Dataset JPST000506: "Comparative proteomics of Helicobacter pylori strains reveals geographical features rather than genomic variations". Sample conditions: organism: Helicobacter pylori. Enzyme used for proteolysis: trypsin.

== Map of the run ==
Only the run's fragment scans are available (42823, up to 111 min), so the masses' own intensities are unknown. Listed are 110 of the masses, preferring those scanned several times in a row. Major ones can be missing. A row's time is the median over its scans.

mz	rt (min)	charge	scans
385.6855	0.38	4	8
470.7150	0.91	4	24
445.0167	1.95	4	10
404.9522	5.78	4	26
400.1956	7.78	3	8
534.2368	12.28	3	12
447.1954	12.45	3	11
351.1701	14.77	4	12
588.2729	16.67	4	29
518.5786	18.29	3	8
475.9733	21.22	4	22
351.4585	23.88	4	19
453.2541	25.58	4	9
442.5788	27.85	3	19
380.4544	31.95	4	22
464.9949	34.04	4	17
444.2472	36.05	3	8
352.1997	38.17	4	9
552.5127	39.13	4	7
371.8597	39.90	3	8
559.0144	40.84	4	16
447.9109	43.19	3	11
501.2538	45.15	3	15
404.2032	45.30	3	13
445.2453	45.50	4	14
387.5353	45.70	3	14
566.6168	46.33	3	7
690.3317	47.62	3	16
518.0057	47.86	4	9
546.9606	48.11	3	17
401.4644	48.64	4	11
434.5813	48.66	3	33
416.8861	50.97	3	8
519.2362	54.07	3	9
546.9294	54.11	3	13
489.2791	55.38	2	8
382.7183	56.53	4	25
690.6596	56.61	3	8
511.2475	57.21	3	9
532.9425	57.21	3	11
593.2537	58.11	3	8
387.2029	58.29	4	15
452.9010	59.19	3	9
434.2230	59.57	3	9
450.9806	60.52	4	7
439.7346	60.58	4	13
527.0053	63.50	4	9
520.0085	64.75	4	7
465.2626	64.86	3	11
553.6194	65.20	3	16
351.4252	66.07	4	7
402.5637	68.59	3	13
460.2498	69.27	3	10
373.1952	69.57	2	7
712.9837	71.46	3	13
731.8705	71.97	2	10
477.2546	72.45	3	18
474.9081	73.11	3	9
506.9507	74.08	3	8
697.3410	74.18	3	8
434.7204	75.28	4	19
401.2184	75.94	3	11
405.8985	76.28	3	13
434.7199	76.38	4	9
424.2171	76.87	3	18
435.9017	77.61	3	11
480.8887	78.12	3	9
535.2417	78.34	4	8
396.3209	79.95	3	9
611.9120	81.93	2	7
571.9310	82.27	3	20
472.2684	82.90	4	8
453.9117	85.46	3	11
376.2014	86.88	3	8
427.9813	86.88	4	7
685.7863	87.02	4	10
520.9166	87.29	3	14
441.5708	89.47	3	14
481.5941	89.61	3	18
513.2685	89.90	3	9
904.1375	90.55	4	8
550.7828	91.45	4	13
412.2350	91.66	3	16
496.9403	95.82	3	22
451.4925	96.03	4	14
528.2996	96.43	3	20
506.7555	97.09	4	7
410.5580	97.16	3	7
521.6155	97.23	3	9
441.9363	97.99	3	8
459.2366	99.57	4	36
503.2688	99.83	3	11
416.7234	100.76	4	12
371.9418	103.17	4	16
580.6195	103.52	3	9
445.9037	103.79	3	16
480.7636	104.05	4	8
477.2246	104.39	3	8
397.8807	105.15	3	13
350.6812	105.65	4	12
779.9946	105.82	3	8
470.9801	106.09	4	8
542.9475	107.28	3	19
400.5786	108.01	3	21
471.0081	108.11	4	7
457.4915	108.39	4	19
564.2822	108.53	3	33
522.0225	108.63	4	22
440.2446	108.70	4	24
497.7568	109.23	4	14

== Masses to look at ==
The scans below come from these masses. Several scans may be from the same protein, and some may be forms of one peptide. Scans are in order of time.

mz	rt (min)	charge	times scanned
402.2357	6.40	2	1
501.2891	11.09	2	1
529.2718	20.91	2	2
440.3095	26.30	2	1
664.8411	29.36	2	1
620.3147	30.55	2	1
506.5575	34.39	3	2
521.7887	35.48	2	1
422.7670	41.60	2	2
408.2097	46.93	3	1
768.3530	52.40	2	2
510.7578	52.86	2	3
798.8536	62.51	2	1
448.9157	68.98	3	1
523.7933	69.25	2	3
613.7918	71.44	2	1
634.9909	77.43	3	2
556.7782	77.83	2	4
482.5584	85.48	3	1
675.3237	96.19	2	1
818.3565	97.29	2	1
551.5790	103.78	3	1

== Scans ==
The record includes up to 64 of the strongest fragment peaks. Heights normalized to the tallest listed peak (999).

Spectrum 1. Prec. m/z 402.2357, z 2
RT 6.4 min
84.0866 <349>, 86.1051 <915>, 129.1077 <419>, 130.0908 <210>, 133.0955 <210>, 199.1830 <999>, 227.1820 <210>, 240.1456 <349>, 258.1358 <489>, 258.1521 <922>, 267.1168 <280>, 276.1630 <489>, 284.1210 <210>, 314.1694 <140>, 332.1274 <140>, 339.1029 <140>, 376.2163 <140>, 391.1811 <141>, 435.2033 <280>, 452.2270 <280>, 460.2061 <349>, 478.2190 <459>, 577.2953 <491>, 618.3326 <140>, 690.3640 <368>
Top candidate: LLVSDEK
Confidence: near certain
Close rivals: none found
Protein: Homoserine dehydrogenase (hom, Q9ZL20)
What each peak is:
129.1077,y1-H2O
130.0908,y1-NH3
199.1830,a2
227.1820,b2
258.1521,y2-H2O
276.1630,y2
391.1811,y3
460.2061,y4-H2O
478.2190,y4
577.2953,y5
690.3640,y6

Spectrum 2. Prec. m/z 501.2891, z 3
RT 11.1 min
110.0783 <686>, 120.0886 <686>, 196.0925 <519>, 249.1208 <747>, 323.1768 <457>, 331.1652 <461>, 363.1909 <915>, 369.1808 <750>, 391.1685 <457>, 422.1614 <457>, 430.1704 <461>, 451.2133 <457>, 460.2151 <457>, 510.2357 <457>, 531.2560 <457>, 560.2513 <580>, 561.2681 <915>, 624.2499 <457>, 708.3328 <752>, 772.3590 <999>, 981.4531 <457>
Top candidate: unidentified

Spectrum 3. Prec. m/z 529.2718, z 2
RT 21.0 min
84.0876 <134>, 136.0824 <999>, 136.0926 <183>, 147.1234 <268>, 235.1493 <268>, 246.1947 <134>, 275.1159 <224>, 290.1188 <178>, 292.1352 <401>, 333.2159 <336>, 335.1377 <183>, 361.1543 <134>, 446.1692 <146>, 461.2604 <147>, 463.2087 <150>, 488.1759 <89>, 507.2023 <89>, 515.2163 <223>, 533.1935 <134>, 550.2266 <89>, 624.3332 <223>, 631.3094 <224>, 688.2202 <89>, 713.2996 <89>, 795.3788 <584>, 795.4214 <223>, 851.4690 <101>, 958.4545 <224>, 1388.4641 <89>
Top candidate: VYGNYQSVK
Confidence: near certain
Close rivals: none found
Protein: Cag pathogenicity island protein (HP0527, Q75XH1)
What each peak is:
235.1493,a2
333.2159,y3
335.1377,int. YGN
461.2604,y4
624.3332,y5
795.3788,y7
958.4545,y8

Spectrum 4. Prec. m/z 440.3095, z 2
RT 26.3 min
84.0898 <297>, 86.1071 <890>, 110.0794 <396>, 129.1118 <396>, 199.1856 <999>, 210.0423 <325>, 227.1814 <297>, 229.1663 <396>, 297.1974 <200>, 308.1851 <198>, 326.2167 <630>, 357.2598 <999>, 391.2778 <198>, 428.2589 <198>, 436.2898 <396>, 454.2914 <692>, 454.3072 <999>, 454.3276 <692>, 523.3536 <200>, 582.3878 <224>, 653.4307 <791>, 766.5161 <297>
Top candidate: LLAKPPLK
Confidence: near certain
Close rivals: none found
Protein: Glycolate oxidase subunit GlcD (glcD, A0ABD7CBK1)
What each peak is:
199.1856,a2
227.1814,b2
357.2598,y3
436.2898,y4-H2O
454.3072,y4
523.3536,b5
582.3878,y5
653.4307,y6
766.5161,y7

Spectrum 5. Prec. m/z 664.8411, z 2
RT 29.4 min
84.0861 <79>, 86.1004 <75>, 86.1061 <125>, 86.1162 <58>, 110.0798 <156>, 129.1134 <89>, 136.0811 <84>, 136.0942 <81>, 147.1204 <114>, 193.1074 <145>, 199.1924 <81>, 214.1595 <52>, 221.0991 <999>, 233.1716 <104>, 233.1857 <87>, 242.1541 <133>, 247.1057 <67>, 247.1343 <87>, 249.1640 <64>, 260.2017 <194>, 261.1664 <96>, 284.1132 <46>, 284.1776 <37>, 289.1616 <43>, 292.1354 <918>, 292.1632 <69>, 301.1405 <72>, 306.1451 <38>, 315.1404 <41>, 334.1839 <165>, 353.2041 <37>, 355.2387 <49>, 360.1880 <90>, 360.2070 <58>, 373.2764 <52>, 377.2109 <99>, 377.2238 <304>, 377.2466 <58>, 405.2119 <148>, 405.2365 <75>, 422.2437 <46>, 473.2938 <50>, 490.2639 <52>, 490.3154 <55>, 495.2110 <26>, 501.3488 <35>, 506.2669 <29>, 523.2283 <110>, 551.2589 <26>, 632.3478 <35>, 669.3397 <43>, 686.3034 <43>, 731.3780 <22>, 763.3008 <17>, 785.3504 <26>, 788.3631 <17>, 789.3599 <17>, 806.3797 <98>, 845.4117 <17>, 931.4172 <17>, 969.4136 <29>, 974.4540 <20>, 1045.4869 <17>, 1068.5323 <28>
Top candidate: LFVYHAENAHK
Confidence: very likely
Close rivals: none found
Protein: Protoporphyrinogen IX oxidase (HP_1484, O26018) (or a close relative)
What each peak is:
233.1716,a2
261.1664,b2
284.1776,y2
669.3397,y6
731.3780,b6
788.3631,y7-H2O
789.3599,y7-NH3
806.3797,y7
974.4540,b8
1045.4869,b9
1068.5323,y9

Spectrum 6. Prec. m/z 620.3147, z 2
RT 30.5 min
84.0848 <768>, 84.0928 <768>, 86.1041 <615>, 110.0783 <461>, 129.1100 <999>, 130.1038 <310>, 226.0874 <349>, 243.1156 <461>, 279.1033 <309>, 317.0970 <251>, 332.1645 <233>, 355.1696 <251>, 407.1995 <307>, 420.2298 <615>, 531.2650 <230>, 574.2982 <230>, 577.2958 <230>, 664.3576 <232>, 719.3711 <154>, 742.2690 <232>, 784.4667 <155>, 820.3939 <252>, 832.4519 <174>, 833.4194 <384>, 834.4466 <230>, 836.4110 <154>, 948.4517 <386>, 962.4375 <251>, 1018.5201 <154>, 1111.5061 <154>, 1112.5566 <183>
Top candidate: KYDGIN[Deamidated]QC[Carbamidomethyl]LK
Confidence: toss-up
Close rivals: KYDGINQ[Deamidated]C[Carbamidomethyl]LK (long shot)
Protein: Lipoprotein (C2842_05155, A0AAC8SB51)
What each peak is (first sequence):
332.1645,y5(2+)
407.1995,b3
420.2298,y3
531.2650,y4-NH3
577.2958,b5
820.3939,b7
833.4194,y7
948.4517,y8
962.4375,b8-H2O
1111.5061,y9

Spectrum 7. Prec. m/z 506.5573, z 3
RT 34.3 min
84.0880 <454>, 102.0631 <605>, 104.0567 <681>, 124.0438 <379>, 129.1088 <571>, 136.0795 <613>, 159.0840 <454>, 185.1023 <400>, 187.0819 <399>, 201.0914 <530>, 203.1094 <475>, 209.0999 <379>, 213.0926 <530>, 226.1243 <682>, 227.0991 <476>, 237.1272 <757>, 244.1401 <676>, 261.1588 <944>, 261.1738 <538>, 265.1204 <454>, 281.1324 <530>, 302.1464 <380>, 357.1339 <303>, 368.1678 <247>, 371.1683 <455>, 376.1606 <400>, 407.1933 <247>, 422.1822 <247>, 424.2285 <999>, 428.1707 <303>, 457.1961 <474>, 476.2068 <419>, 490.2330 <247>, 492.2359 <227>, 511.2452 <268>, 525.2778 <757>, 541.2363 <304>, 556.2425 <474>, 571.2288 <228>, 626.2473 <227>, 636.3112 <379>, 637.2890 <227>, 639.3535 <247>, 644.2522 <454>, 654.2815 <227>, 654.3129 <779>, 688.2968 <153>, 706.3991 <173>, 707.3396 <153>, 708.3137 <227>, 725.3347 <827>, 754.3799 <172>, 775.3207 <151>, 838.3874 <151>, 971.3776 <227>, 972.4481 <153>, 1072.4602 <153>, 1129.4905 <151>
Top candidate: GETTGTDMAETYNK
Confidence: near certain
Close rivals: none found
Protein: Flagellar hook-associated protein FlgL (flgL, A0A7K1NYG8)
What each peak is:
136.0795,imm(Y)
244.1401,y2-NH3
261.1588,y2
371.1683,b4-H2O
407.1933,y3-NH3
424.2285,y3
428.1707,b5-H2O
525.2778,y4
556.2425,y10-H2O(2+)
636.3112,y5-H2O
637.2890,y5-NH3
644.2522,b7-H2O
654.3129,y5
707.3396,y6-H2O
708.3137,y6-NH3
725.3347,y6
775.3207,b8-H2O
838.3874,y7-H2O
971.3776,y8
1072.4602,y9
1129.4905,y10

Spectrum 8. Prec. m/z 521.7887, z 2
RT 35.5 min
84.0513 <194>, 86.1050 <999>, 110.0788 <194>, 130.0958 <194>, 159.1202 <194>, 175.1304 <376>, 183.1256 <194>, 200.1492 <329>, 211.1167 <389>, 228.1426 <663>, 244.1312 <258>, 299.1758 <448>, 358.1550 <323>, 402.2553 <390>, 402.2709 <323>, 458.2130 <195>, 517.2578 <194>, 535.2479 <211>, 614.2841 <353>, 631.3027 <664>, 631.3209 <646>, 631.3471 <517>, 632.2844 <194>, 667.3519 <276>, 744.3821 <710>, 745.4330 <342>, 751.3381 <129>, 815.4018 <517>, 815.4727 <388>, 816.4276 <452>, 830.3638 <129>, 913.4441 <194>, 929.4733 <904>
Top candidate: INALNN[Deamidated]QVR
Confidence: very likely
Close rivals: INALNNQ[Deamidated]VR (long shot)
Protein: Adhesin (alpA, A0PAQ8)
What each peak is (first sequence):
211.1167,b2-NH3
228.1426,b2
299.1758,b3
402.2553,y3
517.2578,y4
614.2841,y5-NH3
631.3209,y5
744.3821,y6
815.4727,y7
929.4733,y8

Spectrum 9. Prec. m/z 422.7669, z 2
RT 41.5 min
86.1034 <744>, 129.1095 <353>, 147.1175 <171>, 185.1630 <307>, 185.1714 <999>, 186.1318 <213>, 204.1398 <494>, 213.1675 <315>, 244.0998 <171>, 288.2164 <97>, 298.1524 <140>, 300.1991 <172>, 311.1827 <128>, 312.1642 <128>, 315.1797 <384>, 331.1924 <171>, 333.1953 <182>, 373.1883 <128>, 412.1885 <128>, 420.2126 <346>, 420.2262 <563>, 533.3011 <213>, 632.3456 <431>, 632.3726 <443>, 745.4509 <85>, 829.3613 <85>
Top candidate: VLVISEGK
Confidence: near certain
Close rivals: none found
Protein: ABC transporter ATP-binding protein (HG562_01510, A0AAE7PI68)
What each peak is:
147.1175,y1
185.1630,a2
204.1398,y2
213.1675,b2
300.1991,int. VIS
315.1797,y3-H2O
333.1953,y3
420.2126,y4
533.3011,y5
632.3726,y6
745.4509,y7

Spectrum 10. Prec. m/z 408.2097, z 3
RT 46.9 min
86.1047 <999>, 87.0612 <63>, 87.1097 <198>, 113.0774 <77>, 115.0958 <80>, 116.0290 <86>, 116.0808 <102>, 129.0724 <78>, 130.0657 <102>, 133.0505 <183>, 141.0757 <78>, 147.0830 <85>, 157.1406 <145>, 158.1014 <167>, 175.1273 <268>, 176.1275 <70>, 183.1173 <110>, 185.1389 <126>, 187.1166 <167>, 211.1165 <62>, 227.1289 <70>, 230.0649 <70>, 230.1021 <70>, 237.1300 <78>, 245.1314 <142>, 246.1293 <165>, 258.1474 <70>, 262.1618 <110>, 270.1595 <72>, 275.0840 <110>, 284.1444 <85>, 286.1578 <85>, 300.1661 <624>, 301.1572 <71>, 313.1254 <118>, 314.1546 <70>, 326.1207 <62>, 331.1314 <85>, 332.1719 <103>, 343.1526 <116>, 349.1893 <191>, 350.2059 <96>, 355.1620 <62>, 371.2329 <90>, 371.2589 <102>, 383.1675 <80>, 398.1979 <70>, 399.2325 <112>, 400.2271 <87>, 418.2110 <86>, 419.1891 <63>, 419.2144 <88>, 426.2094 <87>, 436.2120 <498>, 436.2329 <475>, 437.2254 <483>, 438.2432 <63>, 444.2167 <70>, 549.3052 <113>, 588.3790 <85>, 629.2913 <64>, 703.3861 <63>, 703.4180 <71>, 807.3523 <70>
Top candidate: IADVC[Carbamidomethyl]NISSSR with an M+1 precursor
Confidence: very likely
Close rivals: none found
Protein: Cytosol aminopeptidase (pepA, O25294)
What each peak is:
157.1406,a2
175.1273,y1
176.1275,y1+i
245.1314,y2-NH3
262.1618,y2
300.1661,b3
332.1719,y6(2+)
349.1893,y3
371.2329,a4
399.2325,b4
418.2110,y4-H2O
419.1891,y4-NH3
436.2120,y4
549.3052,y5

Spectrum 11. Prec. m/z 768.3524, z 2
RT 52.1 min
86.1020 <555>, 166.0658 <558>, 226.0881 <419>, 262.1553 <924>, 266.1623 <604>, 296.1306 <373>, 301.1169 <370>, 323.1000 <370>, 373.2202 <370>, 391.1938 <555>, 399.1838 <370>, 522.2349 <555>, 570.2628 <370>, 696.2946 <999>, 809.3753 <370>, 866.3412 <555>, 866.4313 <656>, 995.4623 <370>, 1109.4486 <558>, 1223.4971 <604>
Top candidate: IAQNNEGLSSMEDK
Confidence: near certain
Close rivals: none found
Protein: McrB family protein (F7218_00210, A0A7K1NY41)
What each peak is:
301.1169,int. NEG
391.1938,y3
522.2349,y4
696.2946,y6
809.3753,y7
866.4313,y8
995.4623,y9
1109.4486,y10
1223.4971,y11

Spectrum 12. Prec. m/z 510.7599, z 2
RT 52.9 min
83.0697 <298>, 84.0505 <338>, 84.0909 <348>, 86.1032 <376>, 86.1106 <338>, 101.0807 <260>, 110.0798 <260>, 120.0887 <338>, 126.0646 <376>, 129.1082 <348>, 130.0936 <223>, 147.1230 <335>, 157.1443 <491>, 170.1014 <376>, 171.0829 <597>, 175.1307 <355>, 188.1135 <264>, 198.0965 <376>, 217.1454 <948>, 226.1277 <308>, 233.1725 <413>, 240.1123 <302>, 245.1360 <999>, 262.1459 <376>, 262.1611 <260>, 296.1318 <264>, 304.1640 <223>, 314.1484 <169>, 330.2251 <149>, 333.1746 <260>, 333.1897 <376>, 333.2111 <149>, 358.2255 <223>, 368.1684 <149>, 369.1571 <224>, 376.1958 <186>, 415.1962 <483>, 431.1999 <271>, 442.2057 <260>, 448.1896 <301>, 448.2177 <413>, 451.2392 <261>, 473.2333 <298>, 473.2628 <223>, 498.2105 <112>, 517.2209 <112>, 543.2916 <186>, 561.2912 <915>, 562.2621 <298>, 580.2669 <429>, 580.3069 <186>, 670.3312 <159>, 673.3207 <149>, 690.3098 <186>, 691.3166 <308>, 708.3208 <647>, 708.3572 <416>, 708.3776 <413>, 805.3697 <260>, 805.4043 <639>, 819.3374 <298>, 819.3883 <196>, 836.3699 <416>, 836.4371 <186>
Top candidate: QSPFIDADK
Confidence: near certain
Close rivals: none found
Protein: Lipoprotein (C2842_05155, A0AAC8SB51)
What each peak is:
262.1459,y2
296.1318,b3-NH3
333.1746,y3
442.2057,b4-H2O
448.2177,y4
543.2916,y5-H2O
561.2912,y5
670.3312,b6-H2O
691.3166,y6-NH3
708.3572,y6
805.4043,y7

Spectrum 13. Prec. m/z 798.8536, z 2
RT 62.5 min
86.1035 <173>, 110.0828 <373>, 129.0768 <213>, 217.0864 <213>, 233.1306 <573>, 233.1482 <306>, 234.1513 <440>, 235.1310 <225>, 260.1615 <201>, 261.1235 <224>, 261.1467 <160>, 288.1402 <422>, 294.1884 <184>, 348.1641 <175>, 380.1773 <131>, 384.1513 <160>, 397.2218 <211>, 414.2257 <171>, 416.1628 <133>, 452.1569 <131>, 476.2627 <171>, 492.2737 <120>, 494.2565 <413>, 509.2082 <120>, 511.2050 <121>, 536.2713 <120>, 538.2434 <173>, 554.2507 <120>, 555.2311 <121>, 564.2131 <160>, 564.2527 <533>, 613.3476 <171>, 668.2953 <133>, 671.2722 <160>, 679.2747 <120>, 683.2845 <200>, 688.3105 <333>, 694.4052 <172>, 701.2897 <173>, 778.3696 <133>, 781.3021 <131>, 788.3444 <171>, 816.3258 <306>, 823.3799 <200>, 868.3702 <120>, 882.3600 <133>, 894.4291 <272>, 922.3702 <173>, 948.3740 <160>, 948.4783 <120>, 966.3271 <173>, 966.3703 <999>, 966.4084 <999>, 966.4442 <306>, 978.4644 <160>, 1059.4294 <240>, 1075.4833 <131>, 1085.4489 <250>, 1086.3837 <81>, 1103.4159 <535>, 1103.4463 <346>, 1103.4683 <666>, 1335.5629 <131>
Top candidate: TWDERYDHPYSK
Confidence: near certain
Close rivals: none found
Protein: NADH-quinone oxidoreductase subunit N (nuoN, A0AAE7TRH1)
What each peak is:
234.1513,y2
288.1402,b2
348.1641,int. PYS
380.1773,y3-NH3
397.2218,y3
416.1628,int. YDH
476.2627,y4-H2O
494.2565,y4
564.2527,int. DERY
671.2722,b5-NH3
688.3105,b5
948.3740,b7-H2O
966.4084,b7
1075.4833,a8
1085.4489,b8-H2O
1103.4463,b8

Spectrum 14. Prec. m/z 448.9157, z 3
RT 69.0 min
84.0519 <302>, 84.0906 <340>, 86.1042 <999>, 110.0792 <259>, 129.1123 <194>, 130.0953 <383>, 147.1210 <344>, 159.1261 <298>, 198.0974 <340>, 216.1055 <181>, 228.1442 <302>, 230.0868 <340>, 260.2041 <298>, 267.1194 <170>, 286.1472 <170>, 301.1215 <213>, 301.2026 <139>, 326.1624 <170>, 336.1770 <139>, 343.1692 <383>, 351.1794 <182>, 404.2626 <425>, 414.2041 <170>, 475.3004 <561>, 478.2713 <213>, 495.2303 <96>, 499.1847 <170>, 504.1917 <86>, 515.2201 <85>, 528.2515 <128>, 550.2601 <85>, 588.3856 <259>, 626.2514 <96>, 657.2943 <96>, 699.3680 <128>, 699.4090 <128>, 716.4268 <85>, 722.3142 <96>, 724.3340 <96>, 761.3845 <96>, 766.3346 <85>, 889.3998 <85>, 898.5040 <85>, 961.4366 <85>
Top candidate: INDANTQIASGLK
Confidence: near certain
Close rivals: none found
Protein: Flagellar hook-associated protein FlgL (flgL, A0A7K1NYG8)
What each peak is:
147.1210,y1
216.1055,int. ASG
228.1442,b2
260.2041,y2
301.1215,int. NDA
343.1692,b3
404.2626,y4
414.2041,b4
475.3004,y5
528.2515,b5
588.3856,y6
699.4090,y7-NH3

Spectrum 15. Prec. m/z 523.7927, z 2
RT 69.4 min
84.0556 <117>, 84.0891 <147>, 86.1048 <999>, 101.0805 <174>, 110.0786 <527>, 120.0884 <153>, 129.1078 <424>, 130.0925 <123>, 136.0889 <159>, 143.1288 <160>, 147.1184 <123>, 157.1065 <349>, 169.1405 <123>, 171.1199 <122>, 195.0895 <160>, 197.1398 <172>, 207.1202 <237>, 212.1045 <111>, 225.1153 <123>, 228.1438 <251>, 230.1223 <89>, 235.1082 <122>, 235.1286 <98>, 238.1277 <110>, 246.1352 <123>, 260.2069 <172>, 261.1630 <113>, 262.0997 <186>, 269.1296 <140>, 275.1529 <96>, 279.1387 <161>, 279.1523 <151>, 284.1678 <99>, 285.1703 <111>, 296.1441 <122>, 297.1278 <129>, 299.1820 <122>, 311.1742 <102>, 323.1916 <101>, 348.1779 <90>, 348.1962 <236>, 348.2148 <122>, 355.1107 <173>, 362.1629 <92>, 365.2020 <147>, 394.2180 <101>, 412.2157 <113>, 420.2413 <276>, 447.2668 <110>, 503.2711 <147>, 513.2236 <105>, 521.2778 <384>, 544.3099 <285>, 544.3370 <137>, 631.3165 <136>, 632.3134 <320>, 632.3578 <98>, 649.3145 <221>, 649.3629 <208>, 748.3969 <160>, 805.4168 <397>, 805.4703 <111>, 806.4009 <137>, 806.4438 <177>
Top candidate: AGLGVQTC[Carbamidomethyl]LK
Confidence: near certain
Close rivals: none found
Protein: Phosphoribosyltransferase (B0X56_04280, A0A2T6SR47)
What each peak is:
129.1078,y1-H2O
130.0925,y1-NH3
147.1184,y1
260.2069,y2
299.1820,b4
394.2180,y7-H2O(2+)
420.2413,y3
503.2711,y4-H2O
521.2778,y4
631.3165,y5-H2O
632.3134,y5-NH3
649.3145,y5
748.3969,y6
805.4168,y7

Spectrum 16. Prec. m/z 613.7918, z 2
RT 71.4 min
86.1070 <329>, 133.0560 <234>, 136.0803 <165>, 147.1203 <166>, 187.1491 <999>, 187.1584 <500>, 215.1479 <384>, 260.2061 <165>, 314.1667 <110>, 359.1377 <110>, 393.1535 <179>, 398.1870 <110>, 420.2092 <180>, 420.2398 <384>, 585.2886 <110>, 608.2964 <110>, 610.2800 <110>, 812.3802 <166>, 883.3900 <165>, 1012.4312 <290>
Top candidate: TLEAYNDC[Carbamidomethyl]IK
Confidence: near certain
Close rivals: none found
Protein: Cag pathogenicity island protein (HP0527, Q75XH1)
What each peak is:
136.0803,imm(Y)
147.1203,y1
187.1491,a2
215.1479,b2
260.2061,y2
393.1535,int. YND
398.1870,y6-NH3(2+)
420.2398,y3
812.3802,y6
883.3900,y7
1012.4312,y8

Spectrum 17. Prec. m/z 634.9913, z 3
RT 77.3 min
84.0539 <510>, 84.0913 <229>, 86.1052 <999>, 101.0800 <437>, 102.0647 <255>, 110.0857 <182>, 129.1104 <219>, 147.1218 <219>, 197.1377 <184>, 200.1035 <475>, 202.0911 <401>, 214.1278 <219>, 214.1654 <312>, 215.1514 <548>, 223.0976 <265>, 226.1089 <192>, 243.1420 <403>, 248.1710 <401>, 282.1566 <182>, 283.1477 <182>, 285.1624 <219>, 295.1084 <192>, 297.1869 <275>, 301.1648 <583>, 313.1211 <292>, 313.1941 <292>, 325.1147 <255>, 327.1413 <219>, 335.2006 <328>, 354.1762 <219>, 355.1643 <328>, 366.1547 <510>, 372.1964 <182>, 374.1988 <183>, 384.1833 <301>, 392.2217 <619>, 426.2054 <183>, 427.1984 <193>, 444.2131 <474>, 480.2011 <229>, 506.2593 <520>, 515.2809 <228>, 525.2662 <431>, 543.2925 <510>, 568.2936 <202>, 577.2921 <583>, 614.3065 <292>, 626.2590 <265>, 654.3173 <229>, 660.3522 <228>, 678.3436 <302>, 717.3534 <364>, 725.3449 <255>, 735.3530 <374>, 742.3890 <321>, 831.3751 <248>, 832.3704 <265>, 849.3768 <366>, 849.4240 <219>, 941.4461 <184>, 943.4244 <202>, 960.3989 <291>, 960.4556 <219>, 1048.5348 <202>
Top candidate: LESNVAQIAQNGTANGSTK
Confidence: near certain
Close rivals: none found
Protein: a variant or close relative of Flagellar hook-associated protein FlgL (flgL, A0A7K1NYG8)
What each peak is:
215.1514,a2
243.1420,b2
248.1710,y2
285.1624,int. NVA
313.1941,int. AQI
335.2006,y3
372.1964,int. SNVA
374.1988,y4-H2O
392.2217,y4
426.2054,b4-H2O
427.1984,b4-NH3
444.2131,b4
506.2593,y5
525.2662,b5-H2O
543.2925,b5
577.2921,y6
614.3065,b6
660.3522,y7-H2O
678.3436,y7
717.3534,y8-H2O
725.3449,b7-NH3
735.3530,y8
742.3890,b7
831.3751,y9-H2O
832.3704,y9-NH3
849.4240,y9
960.4556,y10-NH3
1048.5348,y11

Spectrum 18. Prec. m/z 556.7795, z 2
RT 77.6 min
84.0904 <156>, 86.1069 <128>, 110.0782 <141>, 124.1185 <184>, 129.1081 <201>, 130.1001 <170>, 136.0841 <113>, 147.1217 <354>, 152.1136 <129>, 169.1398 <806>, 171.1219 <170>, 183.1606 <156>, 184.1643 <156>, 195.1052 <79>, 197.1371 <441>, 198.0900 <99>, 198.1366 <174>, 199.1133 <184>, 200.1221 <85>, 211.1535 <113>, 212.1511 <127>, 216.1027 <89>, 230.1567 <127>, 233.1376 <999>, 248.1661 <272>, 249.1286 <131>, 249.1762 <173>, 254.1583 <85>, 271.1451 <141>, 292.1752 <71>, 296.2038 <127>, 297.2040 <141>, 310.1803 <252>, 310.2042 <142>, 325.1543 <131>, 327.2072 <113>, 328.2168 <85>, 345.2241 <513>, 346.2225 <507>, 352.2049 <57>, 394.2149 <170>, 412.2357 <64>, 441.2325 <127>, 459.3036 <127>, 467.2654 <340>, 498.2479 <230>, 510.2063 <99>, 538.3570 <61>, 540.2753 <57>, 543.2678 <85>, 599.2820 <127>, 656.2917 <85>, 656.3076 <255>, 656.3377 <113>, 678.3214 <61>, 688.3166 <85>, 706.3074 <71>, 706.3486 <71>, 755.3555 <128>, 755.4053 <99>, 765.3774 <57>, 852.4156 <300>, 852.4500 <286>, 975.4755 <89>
Top candidate: M[Oxidation]IPVGTGMYK
Confidence: near certain
Close rivals: none found
Protein: Bifunctional DNA-directed RNA polymerase subunit beta-beta' (rpoBC, O25806)
What each peak is:
233.1376,a2
310.1803,y2
441.2325,y3
498.2479,y4
543.2678,int. PVGTGM
599.2820,y5
656.3076,y6
755.3555,y7
852.4156,y8

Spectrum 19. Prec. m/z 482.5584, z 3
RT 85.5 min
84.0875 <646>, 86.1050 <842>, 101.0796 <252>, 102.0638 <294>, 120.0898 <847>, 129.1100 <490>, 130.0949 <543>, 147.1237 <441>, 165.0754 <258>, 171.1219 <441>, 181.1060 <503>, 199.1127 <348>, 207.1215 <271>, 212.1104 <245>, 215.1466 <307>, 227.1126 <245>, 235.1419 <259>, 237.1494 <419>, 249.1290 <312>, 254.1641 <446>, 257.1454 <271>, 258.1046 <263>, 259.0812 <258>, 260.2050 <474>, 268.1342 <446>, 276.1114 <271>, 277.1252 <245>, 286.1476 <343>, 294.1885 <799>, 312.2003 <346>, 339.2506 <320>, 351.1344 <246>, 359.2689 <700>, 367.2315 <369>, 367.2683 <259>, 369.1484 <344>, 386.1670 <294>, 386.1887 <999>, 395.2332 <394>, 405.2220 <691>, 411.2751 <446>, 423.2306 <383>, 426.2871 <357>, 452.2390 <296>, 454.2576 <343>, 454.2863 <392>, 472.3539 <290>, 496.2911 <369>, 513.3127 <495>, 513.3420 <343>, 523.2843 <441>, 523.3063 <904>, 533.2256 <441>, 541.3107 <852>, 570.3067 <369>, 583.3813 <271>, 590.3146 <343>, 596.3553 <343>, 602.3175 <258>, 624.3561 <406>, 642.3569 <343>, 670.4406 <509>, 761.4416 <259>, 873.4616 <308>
Top candidate: M[Oxidation]QQEQNTFEFK
Confidence: very likely
Close rivals: none found
Protein: Exodeoxyribonuclease III (B0X64_07715, A0A4Y4UFV8)
What each peak is:
212.1104,y3(2+)
258.1046,b2-H2O
259.0812,b2-NH3
276.1114,b2
294.1885,y2
386.1670,b3-H2O
405.2220,y3-H2O
423.2306,y3
533.2256,b4
570.3067,y4

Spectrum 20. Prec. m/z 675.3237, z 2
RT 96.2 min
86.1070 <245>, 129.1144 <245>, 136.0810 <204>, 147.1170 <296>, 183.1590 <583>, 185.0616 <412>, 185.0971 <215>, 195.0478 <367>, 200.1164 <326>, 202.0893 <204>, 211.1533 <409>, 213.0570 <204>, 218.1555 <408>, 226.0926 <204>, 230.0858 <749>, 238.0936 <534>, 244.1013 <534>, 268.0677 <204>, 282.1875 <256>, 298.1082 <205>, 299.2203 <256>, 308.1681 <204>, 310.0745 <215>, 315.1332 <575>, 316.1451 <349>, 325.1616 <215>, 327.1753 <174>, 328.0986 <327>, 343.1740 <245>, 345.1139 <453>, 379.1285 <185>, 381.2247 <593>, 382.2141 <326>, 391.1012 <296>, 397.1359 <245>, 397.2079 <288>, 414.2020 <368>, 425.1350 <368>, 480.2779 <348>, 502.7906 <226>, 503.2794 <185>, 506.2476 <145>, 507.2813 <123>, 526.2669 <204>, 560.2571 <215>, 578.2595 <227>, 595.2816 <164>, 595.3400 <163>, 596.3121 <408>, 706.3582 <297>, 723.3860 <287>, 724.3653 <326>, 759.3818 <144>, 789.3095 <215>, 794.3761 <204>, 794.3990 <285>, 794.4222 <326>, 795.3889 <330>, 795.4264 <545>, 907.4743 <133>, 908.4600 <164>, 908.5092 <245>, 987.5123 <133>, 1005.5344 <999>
Top candidate: DNDPIAQ[Deamidated]DVYAK
Confidence: likely
Close rivals: DNDPIAQDVYAK with an M+1 precursor (long shot)
Protein: Bifunctional DNA-directed RNA polymerase subunit beta-beta' (rpoBC, O25806)
What each peak is (first sequence):
136.0810,imm(Y)
147.1170,y1
202.0893,a2
213.0570,b2-NH3
218.1555,y2
230.0858,b2
282.1875,int. PIA
328.0986,b3-NH3
345.1139,b3
381.2247,y3
425.1350,b4-NH3
480.2779,y4
503.2794,y9(2+)
526.2669,int. PIAQ[Deamidated]D
595.3400,y5
706.3582,y6-H2O
724.3653,y6
795.3889,y7
908.5092,y8
987.5123,y9-H2O
1005.5344,y9

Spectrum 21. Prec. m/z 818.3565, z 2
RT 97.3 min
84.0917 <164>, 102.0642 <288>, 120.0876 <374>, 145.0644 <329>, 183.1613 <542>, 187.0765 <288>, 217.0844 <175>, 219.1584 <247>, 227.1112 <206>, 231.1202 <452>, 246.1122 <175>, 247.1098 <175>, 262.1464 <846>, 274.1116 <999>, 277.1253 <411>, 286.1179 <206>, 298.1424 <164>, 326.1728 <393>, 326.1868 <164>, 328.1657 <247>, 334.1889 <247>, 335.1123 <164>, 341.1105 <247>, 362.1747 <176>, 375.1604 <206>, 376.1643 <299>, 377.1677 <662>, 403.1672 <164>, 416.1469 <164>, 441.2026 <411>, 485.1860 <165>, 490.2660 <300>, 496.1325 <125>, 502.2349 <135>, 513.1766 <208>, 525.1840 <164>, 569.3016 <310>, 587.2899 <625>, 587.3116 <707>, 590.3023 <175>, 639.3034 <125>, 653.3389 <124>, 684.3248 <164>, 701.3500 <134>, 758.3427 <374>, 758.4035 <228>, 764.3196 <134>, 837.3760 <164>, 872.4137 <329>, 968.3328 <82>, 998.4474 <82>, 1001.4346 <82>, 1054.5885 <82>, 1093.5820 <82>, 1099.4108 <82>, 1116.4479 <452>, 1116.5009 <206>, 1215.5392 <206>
Top candidate: SGEFVDENGNPIDDK
Confidence: near certain
Close rivals: none found
Protein: Cag pathogenicity island protein (HP0527, Q75XH1)
What each peak is:
145.0644,b2
187.0765,int. GE
246.1122,a3
262.1464,y2
274.1116,b3
277.1253,int. EF
286.1179,int. NGN
326.1728,int. PID
362.1747,int. FVD
377.1677,y3
403.1672,b4-H2O
416.1469,int. DENG
441.2026,int. PIDD
490.2660,y4
502.2349,b5-H2O
569.3016,y5-H2O
587.3116,y5
684.3248,y6-NH3
701.3500,y6
758.3427,y7
764.3196,b7
872.4137,y8
1001.4346,y9
1099.4108,y10-NH3
1116.5009,y10
1215.5392,y11

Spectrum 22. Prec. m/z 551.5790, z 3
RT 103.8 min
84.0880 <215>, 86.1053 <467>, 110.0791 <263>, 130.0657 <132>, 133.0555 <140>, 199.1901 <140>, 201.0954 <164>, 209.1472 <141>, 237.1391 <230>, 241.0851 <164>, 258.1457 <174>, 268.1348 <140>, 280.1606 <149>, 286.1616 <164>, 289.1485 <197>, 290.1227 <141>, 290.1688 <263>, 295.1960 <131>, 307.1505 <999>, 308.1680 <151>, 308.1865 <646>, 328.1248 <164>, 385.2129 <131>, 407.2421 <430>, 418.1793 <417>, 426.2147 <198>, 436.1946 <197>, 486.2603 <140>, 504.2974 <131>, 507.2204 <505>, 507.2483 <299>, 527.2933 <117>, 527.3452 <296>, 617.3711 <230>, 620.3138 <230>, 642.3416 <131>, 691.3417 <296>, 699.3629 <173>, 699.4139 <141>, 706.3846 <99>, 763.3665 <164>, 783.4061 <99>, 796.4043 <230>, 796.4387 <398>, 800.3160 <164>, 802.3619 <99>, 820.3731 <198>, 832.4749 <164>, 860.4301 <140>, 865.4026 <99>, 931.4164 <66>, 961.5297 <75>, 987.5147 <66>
Top candidate: unknown

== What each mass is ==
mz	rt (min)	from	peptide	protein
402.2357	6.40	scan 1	LLVSDEK	hom
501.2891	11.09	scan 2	unknown	-
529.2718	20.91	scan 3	VYGNYQSVK	Cag pathogenicity island protein (Q75XH1)
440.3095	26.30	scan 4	LLAKPPLK	glcD
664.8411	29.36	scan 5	LFVYHAENAHK	HP_1484 (or a close relative)
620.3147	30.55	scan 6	KYDGIN[Deamidated]QC[Carbamidomethyl]LK (site uncertain)	Lipoprotein (A0AAC8SB51)
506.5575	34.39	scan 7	GETTGTDMAETYNK	flgL
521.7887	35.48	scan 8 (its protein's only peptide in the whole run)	INALNN[Deamidated]QVR (site uncertain)	alpA (rests on one peptide)
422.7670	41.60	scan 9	VLVISEGK	ABC transporter ATP-binding protein (A0AAE7PI68)
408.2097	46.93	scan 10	IADVC[Carbamidomethyl]NISSSR with an M+1 precursor	pepA
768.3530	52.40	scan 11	IAQNNEGLSSMEDK	McrB family protein (A0A7K1NY41)
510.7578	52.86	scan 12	QSPFIDADK	Lipoprotein (A0AAC8SB51)
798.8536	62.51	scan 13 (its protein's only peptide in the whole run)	TWDERYDHPYSK	nuoN (rests on one peptide)
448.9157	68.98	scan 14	INDANTQIASGLK	flgL
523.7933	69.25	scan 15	AGLGVQTC[Carbamidomethyl]LK	Phosphoribosyltransferase (A0A2T6SR47)
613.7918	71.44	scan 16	TLEAYNDC[Carbamidomethyl]IK	Cag pathogenicity island protein (Q75XH1)
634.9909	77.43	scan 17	LESNVAQIAQNGTANGSTK	a variant or close relative of flgL
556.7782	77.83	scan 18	M[Oxidation]IPVGTGMYK	rpoBC
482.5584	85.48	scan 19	M[Oxidation]QQEQNTFEFK	Exodeoxyribonuclease III (A0A4Y4UFV8)
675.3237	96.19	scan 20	DNDPIAQ[Deamidated]DVYAK (uncertain)	rpoBC
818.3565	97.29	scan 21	SGEFVDENGNPIDDK	Cag pathogenicity island protein (Q75XH1)
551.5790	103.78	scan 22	unknown	-

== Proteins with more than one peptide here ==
- Scans 3, 16 and 21: 3 peptides of Cag pathogenicity island protein (HP0527, Q75XH1). These scans cover residues 469-478, 1727-1741 and 1813-1821 of its 2002 residues.
- Scans 6 and 12: 2 peptides of Lipoprotein (C2842_05155, A0AAC8SB51). These scans cover residues 58-67 and 273-281 of its 394 residues.
- Scans 7, 14 and 17: 3 peptides of Flagellar hook-associated protein FlgL (flgL, A0A7K1NYG8) or of its close relatives.
- Scans 18 and 20: 2 peptides of Bifunctional DNA-directed RNA polymerase subunit beta-beta' (rpoBC, O25806). These scans cover residues 2449-2460 and 2866-2875 of its 2890 residues.